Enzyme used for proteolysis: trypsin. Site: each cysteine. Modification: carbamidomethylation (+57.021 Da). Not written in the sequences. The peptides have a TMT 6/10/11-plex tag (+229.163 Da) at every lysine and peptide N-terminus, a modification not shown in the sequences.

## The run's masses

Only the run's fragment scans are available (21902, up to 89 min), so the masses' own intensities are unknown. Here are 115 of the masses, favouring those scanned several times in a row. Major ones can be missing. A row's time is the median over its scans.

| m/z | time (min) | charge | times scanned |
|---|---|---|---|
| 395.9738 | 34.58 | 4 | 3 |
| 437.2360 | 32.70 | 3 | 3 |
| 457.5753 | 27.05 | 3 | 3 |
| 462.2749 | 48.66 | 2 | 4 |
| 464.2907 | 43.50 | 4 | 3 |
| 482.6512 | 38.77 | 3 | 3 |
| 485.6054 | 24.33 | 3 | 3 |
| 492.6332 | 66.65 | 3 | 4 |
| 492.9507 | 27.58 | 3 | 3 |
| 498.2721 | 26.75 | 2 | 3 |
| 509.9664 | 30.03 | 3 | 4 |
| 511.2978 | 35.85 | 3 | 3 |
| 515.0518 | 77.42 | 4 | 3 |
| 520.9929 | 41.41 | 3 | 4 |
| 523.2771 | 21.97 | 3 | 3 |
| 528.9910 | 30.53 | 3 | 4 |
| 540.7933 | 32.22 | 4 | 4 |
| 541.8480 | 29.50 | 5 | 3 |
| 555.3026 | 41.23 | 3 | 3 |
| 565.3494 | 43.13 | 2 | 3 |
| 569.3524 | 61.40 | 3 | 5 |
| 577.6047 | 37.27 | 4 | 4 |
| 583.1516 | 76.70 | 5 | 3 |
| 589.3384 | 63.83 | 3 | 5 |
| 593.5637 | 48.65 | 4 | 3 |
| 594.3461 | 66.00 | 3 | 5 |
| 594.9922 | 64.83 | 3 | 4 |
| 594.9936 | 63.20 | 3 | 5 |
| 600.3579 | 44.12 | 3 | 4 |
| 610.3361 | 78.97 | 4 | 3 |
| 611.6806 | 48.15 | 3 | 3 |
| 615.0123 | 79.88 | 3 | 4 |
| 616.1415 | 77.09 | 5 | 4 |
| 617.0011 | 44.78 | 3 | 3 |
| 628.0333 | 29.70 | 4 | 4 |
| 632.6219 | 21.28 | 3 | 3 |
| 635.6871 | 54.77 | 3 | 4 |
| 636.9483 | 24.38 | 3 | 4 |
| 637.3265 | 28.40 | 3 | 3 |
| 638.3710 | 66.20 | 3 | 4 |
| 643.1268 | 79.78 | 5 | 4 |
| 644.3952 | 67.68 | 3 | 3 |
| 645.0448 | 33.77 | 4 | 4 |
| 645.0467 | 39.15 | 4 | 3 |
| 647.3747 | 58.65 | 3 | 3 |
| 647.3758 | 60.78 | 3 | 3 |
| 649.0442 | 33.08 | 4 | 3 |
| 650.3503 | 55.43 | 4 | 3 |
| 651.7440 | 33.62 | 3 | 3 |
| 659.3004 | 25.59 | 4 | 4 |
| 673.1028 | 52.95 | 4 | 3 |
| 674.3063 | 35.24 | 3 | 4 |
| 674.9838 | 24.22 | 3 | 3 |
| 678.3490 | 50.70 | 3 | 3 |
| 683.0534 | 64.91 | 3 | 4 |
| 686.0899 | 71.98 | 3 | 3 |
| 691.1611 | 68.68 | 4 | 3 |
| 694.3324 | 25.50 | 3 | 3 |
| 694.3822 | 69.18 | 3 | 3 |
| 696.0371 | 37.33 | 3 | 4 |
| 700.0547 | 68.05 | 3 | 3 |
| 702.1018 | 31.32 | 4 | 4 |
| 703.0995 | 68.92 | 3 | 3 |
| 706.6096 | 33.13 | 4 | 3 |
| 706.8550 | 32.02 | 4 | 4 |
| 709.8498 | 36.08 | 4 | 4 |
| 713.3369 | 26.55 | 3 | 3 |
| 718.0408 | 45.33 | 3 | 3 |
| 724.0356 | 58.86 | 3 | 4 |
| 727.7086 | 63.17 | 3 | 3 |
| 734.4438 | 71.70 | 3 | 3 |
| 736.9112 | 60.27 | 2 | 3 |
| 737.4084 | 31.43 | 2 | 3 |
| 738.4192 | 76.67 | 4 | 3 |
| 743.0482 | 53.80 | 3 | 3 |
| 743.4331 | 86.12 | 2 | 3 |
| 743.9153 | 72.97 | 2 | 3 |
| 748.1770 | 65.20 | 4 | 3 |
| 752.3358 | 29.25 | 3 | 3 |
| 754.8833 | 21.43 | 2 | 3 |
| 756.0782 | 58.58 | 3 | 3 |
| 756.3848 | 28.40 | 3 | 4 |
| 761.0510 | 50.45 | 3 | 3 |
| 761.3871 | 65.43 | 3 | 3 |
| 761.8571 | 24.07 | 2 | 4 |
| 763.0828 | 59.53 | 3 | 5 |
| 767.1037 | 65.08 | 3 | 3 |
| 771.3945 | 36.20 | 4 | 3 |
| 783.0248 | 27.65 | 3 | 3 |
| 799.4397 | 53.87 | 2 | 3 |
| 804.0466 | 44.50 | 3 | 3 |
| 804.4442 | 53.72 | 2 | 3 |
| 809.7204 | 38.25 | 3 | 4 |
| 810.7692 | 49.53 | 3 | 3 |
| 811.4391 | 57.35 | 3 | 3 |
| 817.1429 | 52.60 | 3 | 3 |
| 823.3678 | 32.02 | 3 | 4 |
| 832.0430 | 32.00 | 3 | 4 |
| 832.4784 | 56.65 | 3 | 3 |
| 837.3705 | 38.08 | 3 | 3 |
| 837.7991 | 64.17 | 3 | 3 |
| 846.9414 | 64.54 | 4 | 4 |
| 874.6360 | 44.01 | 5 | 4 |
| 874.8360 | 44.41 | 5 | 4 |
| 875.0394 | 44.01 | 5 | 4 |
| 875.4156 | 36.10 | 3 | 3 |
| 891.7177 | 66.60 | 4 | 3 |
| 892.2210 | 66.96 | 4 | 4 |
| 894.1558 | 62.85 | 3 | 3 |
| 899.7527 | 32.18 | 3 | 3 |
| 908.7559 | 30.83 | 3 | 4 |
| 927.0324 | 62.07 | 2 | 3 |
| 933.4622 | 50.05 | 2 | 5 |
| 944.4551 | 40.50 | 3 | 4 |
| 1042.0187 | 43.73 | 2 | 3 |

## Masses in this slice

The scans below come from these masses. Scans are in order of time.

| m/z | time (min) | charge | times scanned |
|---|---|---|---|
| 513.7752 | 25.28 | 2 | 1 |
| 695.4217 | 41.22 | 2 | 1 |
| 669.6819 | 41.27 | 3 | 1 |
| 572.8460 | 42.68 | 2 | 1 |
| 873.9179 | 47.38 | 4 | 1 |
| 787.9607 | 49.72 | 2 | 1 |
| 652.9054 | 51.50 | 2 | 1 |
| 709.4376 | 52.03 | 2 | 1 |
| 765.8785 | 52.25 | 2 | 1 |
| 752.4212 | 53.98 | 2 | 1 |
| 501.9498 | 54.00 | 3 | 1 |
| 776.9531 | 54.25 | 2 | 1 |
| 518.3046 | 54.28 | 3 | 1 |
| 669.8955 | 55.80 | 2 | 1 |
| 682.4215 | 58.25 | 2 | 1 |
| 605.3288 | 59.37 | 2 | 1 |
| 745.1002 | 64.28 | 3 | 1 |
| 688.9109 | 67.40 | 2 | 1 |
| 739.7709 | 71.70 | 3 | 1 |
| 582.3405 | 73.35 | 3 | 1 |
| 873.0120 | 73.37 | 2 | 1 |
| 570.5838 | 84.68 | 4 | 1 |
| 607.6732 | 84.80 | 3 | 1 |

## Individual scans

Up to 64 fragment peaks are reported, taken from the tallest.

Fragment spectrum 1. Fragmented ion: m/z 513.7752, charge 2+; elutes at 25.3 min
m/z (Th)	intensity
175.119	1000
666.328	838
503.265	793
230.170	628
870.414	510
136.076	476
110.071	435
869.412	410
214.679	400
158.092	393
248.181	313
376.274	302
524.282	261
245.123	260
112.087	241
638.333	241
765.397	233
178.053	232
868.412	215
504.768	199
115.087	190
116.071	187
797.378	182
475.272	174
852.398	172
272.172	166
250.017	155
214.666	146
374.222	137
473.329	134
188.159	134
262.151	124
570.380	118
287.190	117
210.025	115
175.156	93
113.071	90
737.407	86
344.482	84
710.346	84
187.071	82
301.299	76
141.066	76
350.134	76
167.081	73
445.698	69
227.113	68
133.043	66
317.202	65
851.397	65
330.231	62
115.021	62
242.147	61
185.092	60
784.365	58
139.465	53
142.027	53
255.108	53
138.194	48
Explained peaks:
- 175.119: y1
- 262.151: y2
- 524.282: y4
- 710.346: y6
- 317.202: b1
- 374.222: b2
- 503.265: b3
- 666.328: b4
- 765.397: b5
- 158.092: y1-NH3
- 245.123: y2-NH3
- 475.272: a3
- 638.333: a4
- 737.407: a5
- 504.768: prec-H2O++
- 187.071: int. GE
- 350.134: int. GEY
- 112.087: Imm-R-NH3
- 136.076: Imm-Y
- 230.170: tag ion
Best match: SGEYVSR (high, 98%)

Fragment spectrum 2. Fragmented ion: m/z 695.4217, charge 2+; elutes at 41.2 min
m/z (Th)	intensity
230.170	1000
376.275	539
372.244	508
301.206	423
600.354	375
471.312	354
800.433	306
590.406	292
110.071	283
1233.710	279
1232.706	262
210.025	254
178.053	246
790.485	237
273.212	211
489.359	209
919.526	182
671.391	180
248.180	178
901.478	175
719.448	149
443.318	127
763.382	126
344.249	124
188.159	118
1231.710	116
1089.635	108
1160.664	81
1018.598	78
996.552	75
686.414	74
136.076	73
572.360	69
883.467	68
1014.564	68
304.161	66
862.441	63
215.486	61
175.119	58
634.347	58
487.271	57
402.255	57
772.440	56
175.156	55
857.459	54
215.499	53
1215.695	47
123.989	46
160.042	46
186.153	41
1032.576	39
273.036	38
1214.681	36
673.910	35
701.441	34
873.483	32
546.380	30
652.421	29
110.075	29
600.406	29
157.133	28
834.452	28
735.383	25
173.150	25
Explained peaks:
- 376.275: y1
- 489.359: y2
- 590.406: y3
- 719.448: y4
- 790.485: y5
- 919.526: y6
- 1018.598: y7
- 1089.635: y8
- 301.206: b1
- 372.244: b2
- 471.312: b3
- 600.354: b4
- 671.391: b5
- 800.433: b6
- 901.478: b7
- 1014.564: b8
- 701.441: y4-H2O
- 883.467: b7-H2O
- 996.552: b8-H2O
- 273.212: a1
- 344.249: a2
- 443.318: a3
- 572.360: a4
- 772.440: a6
- 873.483: a7
- 686.414: prec-H2O++
- 230.170: tag ion
Best match: AAVEAETLK (high, 99%)

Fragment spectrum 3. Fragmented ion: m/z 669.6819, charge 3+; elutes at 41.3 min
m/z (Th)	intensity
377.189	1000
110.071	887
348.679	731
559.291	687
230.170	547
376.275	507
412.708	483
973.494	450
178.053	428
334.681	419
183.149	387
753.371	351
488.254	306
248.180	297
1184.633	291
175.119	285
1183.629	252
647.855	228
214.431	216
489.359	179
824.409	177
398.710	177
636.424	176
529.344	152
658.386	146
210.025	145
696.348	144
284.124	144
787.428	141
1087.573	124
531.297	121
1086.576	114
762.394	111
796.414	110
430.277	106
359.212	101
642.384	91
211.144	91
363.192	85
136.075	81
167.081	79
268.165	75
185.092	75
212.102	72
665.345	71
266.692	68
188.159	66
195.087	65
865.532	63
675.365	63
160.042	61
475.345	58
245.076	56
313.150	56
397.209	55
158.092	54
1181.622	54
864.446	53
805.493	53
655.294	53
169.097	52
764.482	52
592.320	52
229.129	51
Explained peaks:
- 175.119: y1
- 430.277: y4
- 529.344: y5
- 658.386: y6
- 787.428: y7
- 973.494: y9
- 1086.576: y10
- 1183.629: y11
- 592.320: y11++
- 359.212: b1
- 488.254: b2
- 559.291: b3
- 696.348: b4
- 348.679: b4++
- 753.371: b5
- 377.189: b5++
- 824.409: b6
- 412.708: b6++
- 158.092: y1-NH3
- 229.129: y2-NH3
- 531.297: a3
- 796.414: a6
- 169.097: int. AP
- 183.149: int. PL-CO
- 195.087: int. HG
- 211.144: int. PL
- 268.165: int. PLG
- 397.209: int. PLGE
- 655.294: int. PLGEEE
- 110.071: Imm-H
- 230.170: tag ion
- 1087.573: y10 13C
- 1184.633: y11 13C
Best match: EEAHGAPLGEEEVALAR (high, 99%)

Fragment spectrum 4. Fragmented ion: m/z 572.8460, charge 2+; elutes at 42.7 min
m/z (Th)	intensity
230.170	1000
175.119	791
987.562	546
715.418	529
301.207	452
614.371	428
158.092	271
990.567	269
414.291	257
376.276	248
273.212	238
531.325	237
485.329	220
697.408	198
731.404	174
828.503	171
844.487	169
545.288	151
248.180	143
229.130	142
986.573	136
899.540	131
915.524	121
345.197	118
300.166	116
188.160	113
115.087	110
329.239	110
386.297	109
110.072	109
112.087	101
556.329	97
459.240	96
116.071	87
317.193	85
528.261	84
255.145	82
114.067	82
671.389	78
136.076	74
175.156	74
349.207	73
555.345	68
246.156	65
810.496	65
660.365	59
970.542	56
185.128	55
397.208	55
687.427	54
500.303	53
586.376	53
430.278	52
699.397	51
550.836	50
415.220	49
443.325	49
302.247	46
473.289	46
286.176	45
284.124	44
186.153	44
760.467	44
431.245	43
Explained peaks:
- 175.119: y1
- 246.156: y2
- 317.193: y3
- 430.278: y4
- 531.325: y5
- 660.365: y6
- 731.404: y7
- 844.487: y8
- 301.207: b1
- 414.291: b2
- 485.329: b3
- 614.371: b4
- 715.418: b5
- 828.503: b6
- 899.540: b7
- 158.092: y1-NH3
- 229.130: y2-NH3
- 300.166: y3-NH3
- 697.408: b5-H2O
- 810.496: b6-H2O
- 273.212: a1
- 386.297: a2
- 586.376: a4
- 687.427: a5
- 185.128: int. IA
- 286.176: int. TLA
- 415.220: int. IAET
- 112.087: Imm-R-NH3
- 230.170: tag ion
Best match: AIAETLAAR (high, 99%)

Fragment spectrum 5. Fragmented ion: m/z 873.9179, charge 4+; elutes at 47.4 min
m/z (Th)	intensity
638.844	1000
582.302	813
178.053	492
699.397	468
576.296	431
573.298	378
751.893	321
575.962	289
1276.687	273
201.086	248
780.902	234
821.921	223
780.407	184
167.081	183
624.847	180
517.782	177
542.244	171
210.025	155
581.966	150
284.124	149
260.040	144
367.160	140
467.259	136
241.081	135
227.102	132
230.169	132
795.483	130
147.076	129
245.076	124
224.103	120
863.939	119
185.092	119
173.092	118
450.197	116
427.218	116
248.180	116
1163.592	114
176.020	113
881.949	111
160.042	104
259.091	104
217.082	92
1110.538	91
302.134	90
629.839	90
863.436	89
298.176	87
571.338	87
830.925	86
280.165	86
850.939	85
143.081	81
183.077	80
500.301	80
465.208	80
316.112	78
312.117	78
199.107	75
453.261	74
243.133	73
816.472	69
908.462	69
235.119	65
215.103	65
Explained peaks:
- 147.076: y2
- 500.301: b3
- 571.338: b4
- 699.397: b5
- 467.259: b7++
- 517.782: b8++
- 1163.592: b9
- 582.302: b9++
- 1276.687: b10
- 638.844: b10++
- 751.893: b12++
- 780.407: b13++
- 830.925: b14++
- 573.298: b9-H2O++
- 629.839: b10-H2O++
- 821.921: b14-H2O++
- 908.462: b16-NH3++
- 143.081: int. AA
- 167.081: int. PS-H2O
- 173.092: int. TA
- 183.077: int. AE-H2O
- 185.092: int. PS
- 199.107: int. TP
- 201.086: int. AE
- 217.082: int. DT
- 227.102: int. PE
- 235.119: int. PH
- 241.081: int. EE-H2O
- 243.133: int. EI
- 245.076: int. ED
- 259.091: int. EE
- 280.165: int. PSL-H2O
- 284.124: int. PEG
- 298.176: int. PSL
- 302.134: int. TAE
- 316.112: int. DEA
- 427.218: int. PSLE
- 465.208: int. PHTE
- 542.244: int. PSLED
- 230.169: tag ion
- 780.902: b13++ 13C
Best match: QAAAQPHTEIPEGTTAEEAGIGDTPSLEDEAAG (fairly high, 90%)

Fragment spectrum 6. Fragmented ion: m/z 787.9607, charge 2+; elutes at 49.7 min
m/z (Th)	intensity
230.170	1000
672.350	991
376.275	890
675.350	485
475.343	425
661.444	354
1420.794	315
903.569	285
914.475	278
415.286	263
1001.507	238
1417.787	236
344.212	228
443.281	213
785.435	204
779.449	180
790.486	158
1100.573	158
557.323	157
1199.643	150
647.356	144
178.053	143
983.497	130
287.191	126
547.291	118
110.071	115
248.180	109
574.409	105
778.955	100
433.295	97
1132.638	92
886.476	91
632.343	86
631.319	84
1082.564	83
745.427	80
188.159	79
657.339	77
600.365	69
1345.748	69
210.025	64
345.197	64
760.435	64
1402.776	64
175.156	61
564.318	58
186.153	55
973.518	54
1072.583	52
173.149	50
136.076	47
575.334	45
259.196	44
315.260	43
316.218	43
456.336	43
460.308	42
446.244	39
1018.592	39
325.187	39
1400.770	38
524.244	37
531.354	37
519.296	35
Explained peaks:
- 376.275: y1
- 475.343: y2
- 574.409: y3
- 661.444: y4
- 790.486: y5
- 903.569: y6
- 1018.592: y7
- 1132.638: y8
- 287.191: b1
- 344.212: b2
- 443.281: b3
- 557.323: b4
- 672.350: b5
- 785.435: b6
- 914.475: b7
- 1001.507: b8
- 1100.573: b9
- 1199.643: b10
- 983.497: b8-H2O
- 1082.564: b9-H2O
- 259.196: a1
- 316.218: a2
- 415.286: a3
- 886.476: a7
- 973.518: a8
- 1072.583: a9
- 778.955: prec-H2O++
- 779.449: prec-NH3++
- 230.170: tag ion
Best match: GGVNDLESVVK (high, 99%)

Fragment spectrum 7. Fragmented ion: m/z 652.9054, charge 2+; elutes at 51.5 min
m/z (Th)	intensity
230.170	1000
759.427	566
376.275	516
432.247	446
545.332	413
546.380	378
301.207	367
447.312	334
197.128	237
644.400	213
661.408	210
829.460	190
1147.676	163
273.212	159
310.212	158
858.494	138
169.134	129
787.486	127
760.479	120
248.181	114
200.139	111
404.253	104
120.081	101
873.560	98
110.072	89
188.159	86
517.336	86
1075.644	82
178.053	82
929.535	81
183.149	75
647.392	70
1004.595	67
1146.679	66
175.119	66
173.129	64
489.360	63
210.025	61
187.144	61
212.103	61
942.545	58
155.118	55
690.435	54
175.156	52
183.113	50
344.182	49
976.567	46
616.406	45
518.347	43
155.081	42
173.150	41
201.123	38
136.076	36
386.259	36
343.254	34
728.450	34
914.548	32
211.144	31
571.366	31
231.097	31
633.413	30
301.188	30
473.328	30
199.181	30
Explained peaks:
- 376.275: y1
- 447.312: y2
- 546.380: y3
- 661.408: y4
- 760.479: y5
- 873.560: y6
- 1004.595: y7
- 301.207: b1
- 432.247: b2
- 545.332: b3
- 644.400: b4
- 759.427: b5
- 858.494: b6
- 929.535: b7
- 273.212: a1
- 404.253: a2
- 517.336: a3
- 616.406: a4
- 230.170: tag ion
Best match: AMLVDVAK (high, 99%)

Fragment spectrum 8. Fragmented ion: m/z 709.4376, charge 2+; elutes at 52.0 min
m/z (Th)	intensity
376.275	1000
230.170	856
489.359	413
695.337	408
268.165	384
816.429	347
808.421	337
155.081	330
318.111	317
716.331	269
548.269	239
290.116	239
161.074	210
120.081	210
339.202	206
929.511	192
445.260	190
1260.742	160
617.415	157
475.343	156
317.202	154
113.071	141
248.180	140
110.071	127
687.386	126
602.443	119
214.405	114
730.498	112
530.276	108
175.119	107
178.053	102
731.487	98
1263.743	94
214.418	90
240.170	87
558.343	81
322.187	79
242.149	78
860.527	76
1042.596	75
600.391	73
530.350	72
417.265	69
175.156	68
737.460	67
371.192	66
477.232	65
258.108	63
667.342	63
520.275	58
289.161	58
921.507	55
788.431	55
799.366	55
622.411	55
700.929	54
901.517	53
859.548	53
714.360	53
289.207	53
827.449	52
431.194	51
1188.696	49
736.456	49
Explained peaks:
- 376.275: y1
- 489.359: y2
- 602.443: y3
- 731.487: y4
- 860.527: y5
- 317.202: b1
- 445.260: b2
- 558.343: b3
- 687.386: b4
- 816.429: b5
- 929.511: b6
- 1042.596: b7
- 289.207: a1
- 417.265: a2
- 530.350: a3
- 788.431: a5
- 901.517: a6
- 700.929: prec-NH3++
- 371.192: int. QLE
- 230.170: tag ion
Best match: SQLEEIIK (high, 99%)
Another precursor seems to contribute: SCAFLIADGVM(ox)PSNENR (3+, m/z 709.34): y1 175.119, y2 289.161, b2 477.232, b3 548.269, b4 695.337, y6 716.331, b5 808.421, b6 921.507

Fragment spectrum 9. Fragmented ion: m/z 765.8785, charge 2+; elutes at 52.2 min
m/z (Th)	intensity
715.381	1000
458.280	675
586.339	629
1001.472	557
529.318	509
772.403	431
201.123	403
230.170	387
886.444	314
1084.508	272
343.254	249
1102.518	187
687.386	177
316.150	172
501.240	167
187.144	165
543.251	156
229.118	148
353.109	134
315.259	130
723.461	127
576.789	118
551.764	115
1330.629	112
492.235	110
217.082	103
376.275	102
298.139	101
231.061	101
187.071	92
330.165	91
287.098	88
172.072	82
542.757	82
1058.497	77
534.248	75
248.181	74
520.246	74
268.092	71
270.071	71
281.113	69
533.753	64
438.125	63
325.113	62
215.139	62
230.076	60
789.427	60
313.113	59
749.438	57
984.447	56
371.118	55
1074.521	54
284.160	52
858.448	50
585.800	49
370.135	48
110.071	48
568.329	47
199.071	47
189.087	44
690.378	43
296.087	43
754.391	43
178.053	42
Explained peaks: none made
Best match: no peptide assigned

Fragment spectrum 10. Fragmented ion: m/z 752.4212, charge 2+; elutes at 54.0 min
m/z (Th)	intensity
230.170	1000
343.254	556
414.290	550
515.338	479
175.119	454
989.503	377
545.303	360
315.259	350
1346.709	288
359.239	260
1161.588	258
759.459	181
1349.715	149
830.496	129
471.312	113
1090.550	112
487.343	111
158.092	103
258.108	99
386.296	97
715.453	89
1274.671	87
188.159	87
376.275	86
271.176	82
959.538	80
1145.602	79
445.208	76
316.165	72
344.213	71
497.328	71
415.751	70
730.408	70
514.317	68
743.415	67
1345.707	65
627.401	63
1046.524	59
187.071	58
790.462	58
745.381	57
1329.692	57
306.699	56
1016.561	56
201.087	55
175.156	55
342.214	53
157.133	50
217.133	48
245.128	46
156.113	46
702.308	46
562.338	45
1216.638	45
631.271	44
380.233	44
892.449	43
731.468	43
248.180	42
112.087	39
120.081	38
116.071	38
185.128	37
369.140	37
Explained peaks:
- 175.119: y1
- 359.239: y3
- 545.303: y5
- 745.381: y7
- 892.449: y8
- 989.503: y9
- 1090.550: y10
- 1161.588: y11
- 343.254: b1
- 414.290: b2
- 515.338: b3
- 759.459: b5
- 830.496: b6
- 959.538: b7
- 1016.561: b8
- 1145.602: b9
- 1216.638: b10
- 158.092: y1-NH3
- 271.176: y2-NH3
- 342.214: y3-NH3
- 497.328: b3-H2O
- 315.259: a1
- 386.296: a2
- 487.343: a3
- 731.468: a5
- 743.415: prec-H2O++
- 157.133: int. AL-CO
- 185.128: int. AL
- 187.071: int. EG
- 201.087: int. AE
- 217.133: int. PF-CO
- 245.128: int. PF
- 258.108: int. AEG
- 316.165: int. PFA
- 445.208: int. PFAE
- 631.271: int. PFAEGE
- 112.087: Imm-R-NH3
- 120.081: Imm-F
- 230.170: tag ion
Best match: LATPFAEGEALR (high, 99%)
Another precursor seems to contribute: NIGIYPEIK (2+, m/z 752.96): y1 376.275, b3 514.317, b4 627.401, y4 715.453, b5 790.462

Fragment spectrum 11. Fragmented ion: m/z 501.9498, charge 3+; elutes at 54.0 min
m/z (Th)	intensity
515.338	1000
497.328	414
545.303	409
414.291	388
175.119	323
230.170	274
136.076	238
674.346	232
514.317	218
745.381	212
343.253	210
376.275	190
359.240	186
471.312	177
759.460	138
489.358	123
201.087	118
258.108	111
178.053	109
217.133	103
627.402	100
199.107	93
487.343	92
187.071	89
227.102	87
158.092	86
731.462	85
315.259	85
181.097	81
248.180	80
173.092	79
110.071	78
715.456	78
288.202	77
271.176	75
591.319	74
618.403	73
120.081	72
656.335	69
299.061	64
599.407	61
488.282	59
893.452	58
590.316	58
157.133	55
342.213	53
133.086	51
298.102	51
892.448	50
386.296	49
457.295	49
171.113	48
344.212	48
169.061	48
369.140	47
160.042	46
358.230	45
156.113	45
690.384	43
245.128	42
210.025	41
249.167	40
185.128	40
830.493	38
The same neutral mass as scan 10, in a different charge state and at about the same time. The peaks in common include that scan's b3, b5, b6, y1, y3, y5, y7 and y8.
Explained peaks:
- 175.119: y1
- 288.202: y2
- 359.240: y3
- 488.282: y4
- 545.303: y5
- 674.346: y6
- 745.381: y7
- 892.448: y8
- 343.253: b1
- 414.291: b2
- 515.338: b3
- 759.460: b5
- 830.493: b6
- 158.092: y1-NH3
- 271.176: y2-NH3
- 342.213: y3-NH3
- 656.335: y6-H2O
- 497.328: b3-H2O
- 315.259: a1
- 386.296: a2
- 487.343: a3
- 731.462: a5
- 157.133: int. AL-CO
- 169.061: int. EG-H2O
- 171.113: int. TP-CO
- 173.092: int. AT
- 181.097: int. TP-H2O
- 185.128: int. AL
- 187.071: int. EG
- 199.107: int. TP
- 201.087: int. AE
- 217.133: int. PF-CO
- 245.128: int. PF
- 258.108: int. AEG
- 120.081: Imm-F
- 230.170: tag ion
Best match: LATPFAEGEALR (high, 99%)

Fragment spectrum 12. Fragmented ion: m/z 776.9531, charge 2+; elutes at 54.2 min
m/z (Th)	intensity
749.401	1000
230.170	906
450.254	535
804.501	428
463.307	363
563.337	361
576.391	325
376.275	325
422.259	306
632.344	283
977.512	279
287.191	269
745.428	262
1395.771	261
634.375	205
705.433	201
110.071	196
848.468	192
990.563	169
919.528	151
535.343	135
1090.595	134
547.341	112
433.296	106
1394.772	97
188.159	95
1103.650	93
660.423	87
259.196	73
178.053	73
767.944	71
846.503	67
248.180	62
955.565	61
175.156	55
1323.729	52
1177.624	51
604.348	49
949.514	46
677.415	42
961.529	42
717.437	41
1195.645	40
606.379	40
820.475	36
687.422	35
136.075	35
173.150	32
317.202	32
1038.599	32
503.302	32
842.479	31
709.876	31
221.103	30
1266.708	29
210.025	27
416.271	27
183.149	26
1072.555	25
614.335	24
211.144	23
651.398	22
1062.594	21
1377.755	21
Explained peaks:
- 376.275: y1
- 463.307: y2
- 576.391: y3
- 705.433: y4
- 804.501: y5
- 919.528: y6
- 990.563: y7
- 1103.650: y8
- 1266.708: y9
- 287.191: b1
- 450.254: b2
- 563.337: b3
- 634.375: b4
- 749.401: b5
- 848.468: b6
- 977.512: b7
- 1090.595: b8
- 1177.624: b9
- 687.422: y4-H2O
- 259.196: a1
- 422.259: a2
- 535.343: a3
- 606.379: a4
- 820.475: a6
- 949.514: a7
- 1062.594: a8
- 767.944: prec-H2O++
- 136.075: Imm-Y
- 230.170: tag ion
Best match: GYLADVELSK (high, 99%)
Another precursor seems to contribute: SVSELPIM(ox)HQDWLNGK (3+, m/z 776.75): b2 416.271, y2 433.296, b3 503.302, y3 547.341, b4 632.344, y4 660.423, b5 745.428, b6 842.479, y5 846.503, b7 955.565, y6 961.529

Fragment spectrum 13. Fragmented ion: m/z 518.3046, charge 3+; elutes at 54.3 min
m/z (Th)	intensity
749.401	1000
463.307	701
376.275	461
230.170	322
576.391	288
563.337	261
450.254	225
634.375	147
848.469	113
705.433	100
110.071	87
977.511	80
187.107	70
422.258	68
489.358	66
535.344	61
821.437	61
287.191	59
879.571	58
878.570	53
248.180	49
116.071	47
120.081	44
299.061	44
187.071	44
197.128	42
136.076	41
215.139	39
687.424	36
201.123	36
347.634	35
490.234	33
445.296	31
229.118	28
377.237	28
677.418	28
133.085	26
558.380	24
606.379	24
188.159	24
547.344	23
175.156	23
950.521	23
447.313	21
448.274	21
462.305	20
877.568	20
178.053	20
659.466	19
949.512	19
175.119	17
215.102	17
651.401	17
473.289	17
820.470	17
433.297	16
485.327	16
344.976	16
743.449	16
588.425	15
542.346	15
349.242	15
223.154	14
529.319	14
Same neutral mass as scan 12, in a different charge state and at about the same time. Recurring here: scan 12's b4, b5, b6, b7, y1, y2, y3 and y4.
Explained peaks:
- 376.275: y1
- 463.307: y2
- 576.391: y3
- 705.433: y4
- 287.191: b1
- 450.254: b2
- 563.337: b3
- 634.375: b4
- 749.401: b5
- 848.469: b6
- 977.511: b7
- 445.296: y2-H2O
- 223.154: y2-H2O++
- 558.380: y3-H2O
- 687.424: y4-H2O
- 422.258: a2
- 535.344: a3
- 606.379: a4
- 820.470: a6
- 949.512: a7
- 187.071: int. AD
- 187.107: int. DV-CO
- 201.123: int. LS
- 215.102: int. DV
- 229.118: int. VE
- 136.076: Imm-Y
- 230.170: tag ion
Best match: GYLADVELSK (high, 99%)

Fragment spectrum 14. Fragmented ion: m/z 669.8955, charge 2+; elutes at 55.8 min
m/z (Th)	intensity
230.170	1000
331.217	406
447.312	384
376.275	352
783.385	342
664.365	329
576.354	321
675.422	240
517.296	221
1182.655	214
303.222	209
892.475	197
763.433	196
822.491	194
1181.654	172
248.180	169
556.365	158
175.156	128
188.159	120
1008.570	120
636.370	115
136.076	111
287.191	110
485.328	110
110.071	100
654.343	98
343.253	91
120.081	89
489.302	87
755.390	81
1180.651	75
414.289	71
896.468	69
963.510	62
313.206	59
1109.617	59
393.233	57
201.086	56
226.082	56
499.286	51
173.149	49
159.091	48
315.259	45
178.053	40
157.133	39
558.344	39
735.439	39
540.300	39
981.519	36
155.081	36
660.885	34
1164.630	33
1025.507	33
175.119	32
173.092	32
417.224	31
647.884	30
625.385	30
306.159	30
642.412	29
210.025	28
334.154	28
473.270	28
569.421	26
Explained peaks:
- 376.275: y1
- 447.312: y2
- 576.354: y3
- 675.422: y4
- 822.491: y5
- 1008.570: y6
- 331.217: b1
- 517.296: b2
- 664.365: b3
- 763.433: b4
- 892.475: b5
- 963.510: b6
- 558.344: y3-H2O
- 499.286: b2-H2O
- 303.222: a1
- 489.302: a2
- 636.370: a3
- 735.439: a4
- 660.885: prec-H2O++
- 173.092: int. EA-CO
- 201.086: int. EA
- 306.159: int. WF-CO
- 334.154: int. WF
- 120.081: Imm-F
- 159.091: Imm-W
- 230.170: tag ion
Best match: TWFVEAK (high, 99%)

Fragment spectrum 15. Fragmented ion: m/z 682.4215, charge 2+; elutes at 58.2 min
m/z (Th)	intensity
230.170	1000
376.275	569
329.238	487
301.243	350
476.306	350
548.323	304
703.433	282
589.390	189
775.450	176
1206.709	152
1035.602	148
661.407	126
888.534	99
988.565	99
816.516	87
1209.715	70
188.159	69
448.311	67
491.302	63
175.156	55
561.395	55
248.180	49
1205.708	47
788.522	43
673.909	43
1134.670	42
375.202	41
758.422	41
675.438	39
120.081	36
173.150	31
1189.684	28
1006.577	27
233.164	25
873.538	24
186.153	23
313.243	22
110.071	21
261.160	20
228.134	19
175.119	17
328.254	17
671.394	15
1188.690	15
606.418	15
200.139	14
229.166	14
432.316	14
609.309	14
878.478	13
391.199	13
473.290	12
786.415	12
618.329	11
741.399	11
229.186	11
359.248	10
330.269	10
Explained peaks:
- 376.275: y1
- 491.302: y2
- 548.323: y3
- 661.407: y4
- 775.450: y5
- 888.534: y6
- 1035.602: y7
- 329.238: b1
- 476.306: b2
- 589.390: b3
- 703.433: b4
- 816.516: b5
- 873.538: b6
- 988.565: b7
- 359.248: y1-NH3
- 473.290: y2-H2O
- 758.422: y5-NH3
- 301.243: a1
- 448.311: a2
- 561.395: a3
- 675.438: a4
- 788.522: a5
- 673.909: prec-NH3++
- 200.139: int. LN-CO
- 228.134: int. LN
- 233.164: int. FL-CO
- 261.160: int. FL
- 375.202: int. FLN
- 120.081: Imm-F
- 230.170: tag ion
Best match: VFLNIGDK (high, 99%)

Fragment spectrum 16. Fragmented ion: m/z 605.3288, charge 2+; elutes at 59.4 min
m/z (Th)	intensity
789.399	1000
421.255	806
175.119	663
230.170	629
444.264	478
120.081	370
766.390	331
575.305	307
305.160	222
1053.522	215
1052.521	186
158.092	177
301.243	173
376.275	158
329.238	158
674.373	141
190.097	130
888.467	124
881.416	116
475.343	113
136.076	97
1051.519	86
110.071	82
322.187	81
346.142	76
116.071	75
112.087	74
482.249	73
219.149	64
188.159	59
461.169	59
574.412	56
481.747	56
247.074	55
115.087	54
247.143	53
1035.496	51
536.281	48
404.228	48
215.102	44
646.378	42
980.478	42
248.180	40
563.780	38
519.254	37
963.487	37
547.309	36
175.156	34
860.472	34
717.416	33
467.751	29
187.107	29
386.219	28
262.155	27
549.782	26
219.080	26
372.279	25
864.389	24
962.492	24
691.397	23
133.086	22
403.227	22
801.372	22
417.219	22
Explained peaks:
- 175.119: y1
- 322.187: y2
- 421.255: y3
- 536.281: y4
- 766.390: y6
- 881.416: y7
- 329.238: b1
- 444.264: b2
- 575.305: b3
- 674.373: b4
- 789.399: b5
- 888.467: b6
- 158.092: y1-NH3
- 305.160: y2-NH3
- 404.228: y3-NH3
- 519.254: y4-NH3
- 864.389: y7-NH3
- 301.243: a1
- 547.309: a3
- 646.378: a4
- 860.472: a6
- 187.107: int. VD-CO
- 215.102: int. VD
- 219.080: int. DM-CO
- 219.149: int. VF-CO
- 247.074: int. DM
- 247.143: int. VF
- 346.142: int. DMV
- 461.169: int. DMVD
- 112.087: Imm-R-NH3
- 120.081: Imm-F
- 230.170: tag ion
Best match: VDMVDVFR (high, 99%)

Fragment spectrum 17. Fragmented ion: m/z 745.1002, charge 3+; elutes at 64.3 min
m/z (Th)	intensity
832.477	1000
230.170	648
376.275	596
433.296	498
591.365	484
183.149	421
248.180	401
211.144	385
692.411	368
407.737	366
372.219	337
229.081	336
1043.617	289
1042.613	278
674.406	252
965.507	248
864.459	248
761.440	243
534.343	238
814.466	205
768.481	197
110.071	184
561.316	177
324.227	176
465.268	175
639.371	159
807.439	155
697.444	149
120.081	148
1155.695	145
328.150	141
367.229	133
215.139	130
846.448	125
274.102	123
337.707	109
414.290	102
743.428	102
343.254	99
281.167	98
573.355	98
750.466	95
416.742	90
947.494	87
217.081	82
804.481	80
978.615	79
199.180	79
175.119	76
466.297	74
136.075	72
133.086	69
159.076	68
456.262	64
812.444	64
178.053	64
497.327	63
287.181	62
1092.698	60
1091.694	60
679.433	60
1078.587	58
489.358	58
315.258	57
Explained peaks:
- 376.275: y1
- 433.296: y2
- 534.343: y3
- 591.365: y4
- 692.411: y5
- 807.439: y6
- 864.459: y7
- 965.507: y8
- 1078.587: y9
- 343.254: b1
- 414.290: b2
- 674.406: b4
- 761.440: b5
- 832.477: b6
- 1042.613: b8
- 1155.695: b9
- 573.355: y4-H2O
- 287.181: y4-H2O++
- 337.707: y5-H2O++
- 846.448: y7-H2O
- 947.494: y8-H2O
- 497.327: b3-CH4SO
- 697.444: b5-CH4SO
- 743.428: b5-H2O
- 768.481: b6-CH4SO
- 814.466: b6-H2O
- 978.615: b8-CH4SO
- 1091.694: b9-CH4SO
- 315.258: a1
- 804.481: a6
- 159.076: int. SA
- 183.149: int. PL-CO
- 211.144: int. PL
- 215.139: int. IT
- 217.081: int. DT
- 274.102: int. TGD
- 324.227: int. PLL
- 230.170: tag ion
- 1043.617: b8 13C
- 1092.698: b9-CH4SO 13C
Best match: LAM(ox)LSAPLLITGDTGTGK (high, 99%)

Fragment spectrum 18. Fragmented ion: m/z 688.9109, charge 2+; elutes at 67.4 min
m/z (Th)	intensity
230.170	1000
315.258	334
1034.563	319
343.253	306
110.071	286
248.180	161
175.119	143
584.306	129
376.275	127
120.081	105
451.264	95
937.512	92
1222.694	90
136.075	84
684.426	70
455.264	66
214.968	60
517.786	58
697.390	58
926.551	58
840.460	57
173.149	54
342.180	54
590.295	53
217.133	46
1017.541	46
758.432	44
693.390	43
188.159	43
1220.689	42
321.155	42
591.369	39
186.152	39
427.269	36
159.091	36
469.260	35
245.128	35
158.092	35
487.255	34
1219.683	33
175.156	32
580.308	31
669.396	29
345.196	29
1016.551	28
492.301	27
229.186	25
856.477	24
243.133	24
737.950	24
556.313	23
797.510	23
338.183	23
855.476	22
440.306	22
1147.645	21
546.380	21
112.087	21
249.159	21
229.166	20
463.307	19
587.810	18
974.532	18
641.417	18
Explained peaks:
- 175.119: y1
- 338.183: y2
- 451.264: y3
- 580.308: y4
- 693.390: y5
- 840.460: y6
- 937.512: y7
- 469.260: y7++
- 1034.563: y8
- 517.786: y8++
- 343.253: b1
- 440.306: b2
- 684.426: b4
- 797.510: b5
- 926.551: b6
- 158.092: y1-NH3
- 321.155: y2-NH3
- 1016.551: y8-H2O
- 1017.541: y8-NH3
- 315.258: a1
- 217.133: int. PF-CO
- 243.133: int. IE
- 245.128: int. PF
- 342.180: int. PPF
- 455.264: int. PPFI
- 487.255: int. PFIE
- 584.306: int. PPFIE
- 697.390: int. PPFIEI
- 112.087: Imm-R-NH3
- 120.081: Imm-F
- 136.075: Imm-Y
- 230.170: tag ion
Best match: LPPFIEIYR (high, 99%)

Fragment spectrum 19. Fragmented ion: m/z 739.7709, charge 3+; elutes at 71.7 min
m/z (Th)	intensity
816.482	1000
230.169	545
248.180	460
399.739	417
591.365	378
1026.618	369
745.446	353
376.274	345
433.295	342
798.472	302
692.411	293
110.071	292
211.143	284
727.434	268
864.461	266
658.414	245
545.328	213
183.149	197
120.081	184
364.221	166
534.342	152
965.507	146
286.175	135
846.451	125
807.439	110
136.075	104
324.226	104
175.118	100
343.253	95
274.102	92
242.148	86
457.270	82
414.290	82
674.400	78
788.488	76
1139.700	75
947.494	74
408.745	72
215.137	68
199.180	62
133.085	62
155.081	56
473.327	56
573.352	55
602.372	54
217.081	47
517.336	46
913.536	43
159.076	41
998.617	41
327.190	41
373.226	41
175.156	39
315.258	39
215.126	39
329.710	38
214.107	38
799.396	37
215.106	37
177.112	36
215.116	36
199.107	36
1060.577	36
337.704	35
Relative to scan 17, the neutral mass is about 15.99 Da lighter. Shared peaks include scan 17's y1, y2, y3, y4, y5, y6, y7 and y8. Shifted by that mass: scan 17's b4 to 658.414, b5 to 745.446, b6 to 816.482, b8 to 1026.618, b9 to 1139.700.
Explained peaks:
- 376.274: y1
- 433.295: y2
- 534.342: y3
- 591.365: y4
- 692.411: y5
- 807.439: y6
- 864.461: y7
- 965.507: y8
- 343.253: b1
- 414.290: b2
- 545.328: b3
- 658.414: b4
- 745.446: b5
- 816.482: b6
- 913.536: b7
- 1026.618: b8
- 1139.700: b9
- 573.352: y4-H2O
- 674.400: y5-H2O
- 337.704: y5-H2O++
- 846.451: y7-H2O
- 947.494: y8-H2O
- 1060.577: y9-H2O
- 727.434: b5-H2O
- 798.472: b6-H2O
- 315.258: a1
- 517.336: a3
- 788.488: a6
- 998.617: a8
- 159.076: int. SA
- 183.149: int. PL-CO
- 211.143: int. PL
- 215.137: int. IT
- 217.081: int. DT
- 274.102: int. TGD
- 324.226: int. PLL
- 230.169: tag ion
Best match: LAMLSAPLLITGDTGTGK (high, 99%)

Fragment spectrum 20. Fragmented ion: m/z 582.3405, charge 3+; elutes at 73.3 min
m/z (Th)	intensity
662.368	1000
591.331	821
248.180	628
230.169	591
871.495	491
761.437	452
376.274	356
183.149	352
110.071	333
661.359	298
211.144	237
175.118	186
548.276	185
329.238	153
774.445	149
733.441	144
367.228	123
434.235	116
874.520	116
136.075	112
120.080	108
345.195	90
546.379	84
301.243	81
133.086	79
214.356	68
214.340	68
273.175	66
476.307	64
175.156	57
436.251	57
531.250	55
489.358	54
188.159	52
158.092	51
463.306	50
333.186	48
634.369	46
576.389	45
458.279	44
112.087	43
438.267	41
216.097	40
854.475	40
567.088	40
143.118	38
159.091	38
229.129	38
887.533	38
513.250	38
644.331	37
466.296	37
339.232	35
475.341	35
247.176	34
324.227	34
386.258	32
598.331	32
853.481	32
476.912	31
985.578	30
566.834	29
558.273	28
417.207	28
Explained peaks:
- 175.118: y1
- 333.186: y3
- 434.235: y4
- 548.276: y5
- 661.359: y6
- 774.445: y7
- 871.495: y8
- 436.251: y8++
- 329.238: b1
- 476.307: b2
- 591.331: b3
- 662.368: b4
- 761.437: b5
- 874.520: b6
- 158.092: y1-NH3
- 229.129: y2-NH3
- 417.207: y4-NH3
- 531.250: y5-NH3
- 644.331: y6-NH3
- 853.481: y8-H2O
- 854.475: y8-NH3
- 301.243: a1
- 634.369: a4
- 733.441: a5
- 183.149: int. LP-CO
- 211.144: int. LP
- 216.097: int. NT
- 324.227: int. LPL
- 438.267: int. PLLN
- 112.087: Imm-R-NH3
- 120.080: Imm-F
- 230.169: tag ion
Best match: VFDAVLPLLNTSAR (fairly high, 90%)

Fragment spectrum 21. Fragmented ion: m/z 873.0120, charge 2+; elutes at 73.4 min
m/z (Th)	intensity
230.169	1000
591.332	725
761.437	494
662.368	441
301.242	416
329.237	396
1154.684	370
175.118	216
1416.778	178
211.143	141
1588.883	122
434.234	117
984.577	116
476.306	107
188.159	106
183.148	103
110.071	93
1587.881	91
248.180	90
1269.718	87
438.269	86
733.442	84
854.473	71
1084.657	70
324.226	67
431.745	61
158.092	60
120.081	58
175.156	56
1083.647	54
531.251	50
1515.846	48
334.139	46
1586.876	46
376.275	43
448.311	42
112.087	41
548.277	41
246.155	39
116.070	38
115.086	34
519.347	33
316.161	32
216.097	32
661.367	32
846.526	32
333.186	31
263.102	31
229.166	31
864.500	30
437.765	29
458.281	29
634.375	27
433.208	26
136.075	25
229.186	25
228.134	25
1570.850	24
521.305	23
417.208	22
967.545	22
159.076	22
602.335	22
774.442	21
The same neutral mass as scan 20, at another charge and at about the same time. Shared peaks include that scan's b3, b4, b5, y1, y3, y4, y5 and y7.
Explained peaks:
- 175.118: y1
- 246.155: y2
- 333.186: y3
- 434.234: y4
- 548.277: y5
- 774.442: y7
- 984.577: y9
- 1083.647: y10
- 1154.684: y11
- 1269.718: y12
- 1416.778: y13
- 329.237: b1
- 476.306: b2
- 591.332: b3
- 662.368: b4
- 761.437: b5
- 1084.657: b8
- 158.092: y1-NH3
- 316.161: y3-NH3
- 417.208: y4-NH3
- 531.251: y5-NH3
- 854.473: y8-NH3
- 967.545: y9-NH3
- 301.242: a1
- 448.311: a2
- 634.375: a4
- 733.442: a5
- 864.500: prec-NH3++
- 159.076: int. SA
- 183.148: int. LP-CO
- 211.143: int. LP
- 216.097: int. NT
- 228.134: int. LN
- 263.102: int. FD
- 324.226: int. LPL
- 334.139: int. FDA
- 433.208: int. FDAV
- 438.269: int. PLLN
- 112.087: Imm-R-NH3
- 120.081: Imm-F
- 230.169: tag ion
Best match: VFDAVLPLLNTSAR (high, 99%)

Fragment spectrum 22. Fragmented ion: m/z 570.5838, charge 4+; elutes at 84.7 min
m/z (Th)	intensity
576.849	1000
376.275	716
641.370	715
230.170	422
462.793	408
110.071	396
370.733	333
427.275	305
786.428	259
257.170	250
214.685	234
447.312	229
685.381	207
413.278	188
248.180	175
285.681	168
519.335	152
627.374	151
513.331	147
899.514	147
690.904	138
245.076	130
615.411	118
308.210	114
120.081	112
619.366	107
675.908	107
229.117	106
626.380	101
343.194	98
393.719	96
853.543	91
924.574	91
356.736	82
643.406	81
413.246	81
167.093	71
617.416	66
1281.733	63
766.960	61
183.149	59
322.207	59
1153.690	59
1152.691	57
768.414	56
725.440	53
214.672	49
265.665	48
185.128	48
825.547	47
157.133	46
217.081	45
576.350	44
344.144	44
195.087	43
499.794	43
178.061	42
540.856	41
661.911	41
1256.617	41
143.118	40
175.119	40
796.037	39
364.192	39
Explained peaks:
- 376.275: y1
- 513.331: y2
- 257.170: y2++
- 285.681: y3++
- 685.381: y4
- 343.194: y4++
- 786.428: y5
- 393.719: y5++
- 899.514: y6
- 499.794: y7++
- 265.665: b3++
- 643.406: b4
- 322.207: b4++
- 370.733: b5++
- 853.543: b6
- 427.275: b6++
- 924.574: b7
- 462.793: b7++
- 519.335: b8++
- 1152.691: b9
- 576.849: b9++
- 1281.733: b10
- 641.370: b10++
- 690.904: b11++
- 768.414: y5-H2O
- 626.380: b4-NH3
- 615.411: a4
- 825.547: a6
- 157.133: int. IA-CO
- 167.093: int. GH-CO
- 185.128: int. IA
- 195.087: int. GH
- 217.081: int. TD
- 229.117: int. LD
- 245.076: int. DE
- 344.144: int. DEV
- 110.071: Imm-H
- 230.170: tag ion
- 1153.690: b9 13C
Best match: RGSLPIALDEVITDGHK (high, 99%)

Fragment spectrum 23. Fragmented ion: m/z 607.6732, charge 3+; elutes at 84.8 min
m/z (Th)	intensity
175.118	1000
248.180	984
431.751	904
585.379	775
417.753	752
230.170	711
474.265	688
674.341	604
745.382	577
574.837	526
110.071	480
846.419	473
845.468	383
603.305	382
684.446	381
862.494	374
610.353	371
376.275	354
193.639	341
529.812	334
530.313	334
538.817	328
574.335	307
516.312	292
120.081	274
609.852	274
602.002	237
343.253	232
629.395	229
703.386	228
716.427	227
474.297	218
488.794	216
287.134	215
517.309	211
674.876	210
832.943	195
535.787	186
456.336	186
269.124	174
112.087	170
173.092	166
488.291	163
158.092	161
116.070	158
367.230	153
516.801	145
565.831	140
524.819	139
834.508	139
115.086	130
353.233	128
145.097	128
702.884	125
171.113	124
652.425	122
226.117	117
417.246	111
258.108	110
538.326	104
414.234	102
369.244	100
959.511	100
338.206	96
Explained peaks:
- 175.118: y1
- 417.246: y3
- 474.265: y4
- 603.305: y5
- 674.341: y6
- 745.382: y7
- 846.419: y8
- 959.511: y9
- 193.639: b1++
- 367.230: b4++
- 862.494: b5
- 431.751: b5++
- 488.291: b6++
- 538.817: b7++
- 574.335: b8++
- 609.852: b9++
- 702.884: b11++
- 158.092: y1-NH3
- 287.134: y2-NH3
- 516.312: b2-NH3
- 629.395: b3-NH3
- 716.427: b4-NH3
- 845.468: b5-NH3
- 529.812: b7-H2O++
- 602.002: prec-NH3+++
- 145.097: int. TA-CO
- 171.113: int. GL
- 173.092: int. TA
- 258.108: int. AEG
- 112.087: Imm-R-NH3
- 120.081: Imm-F
- 230.170: tag ion
- 530.313: b7-H2O++ 13C
- 610.353: b9++ 13C
Best match: RFLSELTAAEGLER (high, 99%)

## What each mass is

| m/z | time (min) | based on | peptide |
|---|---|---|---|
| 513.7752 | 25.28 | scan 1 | SGEYVSR |
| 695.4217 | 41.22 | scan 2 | AAVEAETLK |
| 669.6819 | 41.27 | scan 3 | EEAHGAPLGEEEVALAR |
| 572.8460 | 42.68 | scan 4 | AIAETLAAR |
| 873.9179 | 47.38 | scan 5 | QAAAQPHTEIPEGTTAEEAGIGDTPSLEDEAAG |
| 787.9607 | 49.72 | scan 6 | GGVNDLESVVK |
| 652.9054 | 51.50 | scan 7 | AMLVDVAK |
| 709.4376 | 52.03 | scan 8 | SQLEEIIK |
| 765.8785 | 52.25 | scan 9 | no label |
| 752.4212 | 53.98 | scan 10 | LATPFAEGEALR |
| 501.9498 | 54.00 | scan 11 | LATPFAEGEALR |
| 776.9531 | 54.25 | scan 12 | GYLADVELSK |
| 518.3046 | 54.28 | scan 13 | GYLADVELSK |
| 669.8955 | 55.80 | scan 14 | TWFVEAK |
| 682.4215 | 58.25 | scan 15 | VFLNIGDK |
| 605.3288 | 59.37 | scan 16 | VDMVDVFR |
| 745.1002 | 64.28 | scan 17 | LAM(ox)LSAPLLITGDTGTGK |
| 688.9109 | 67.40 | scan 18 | LPPFIEIYR |
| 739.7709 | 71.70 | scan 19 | LAMLSAPLLITGDTGTGK |
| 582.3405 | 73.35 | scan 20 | VFDAVLPLLNTSAR |
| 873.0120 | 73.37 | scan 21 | VFDAVLPLLNTSAR |
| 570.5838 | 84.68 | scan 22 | RGSLPIALDEVITDGHK |
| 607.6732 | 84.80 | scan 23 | RFLSELTAAEGLER |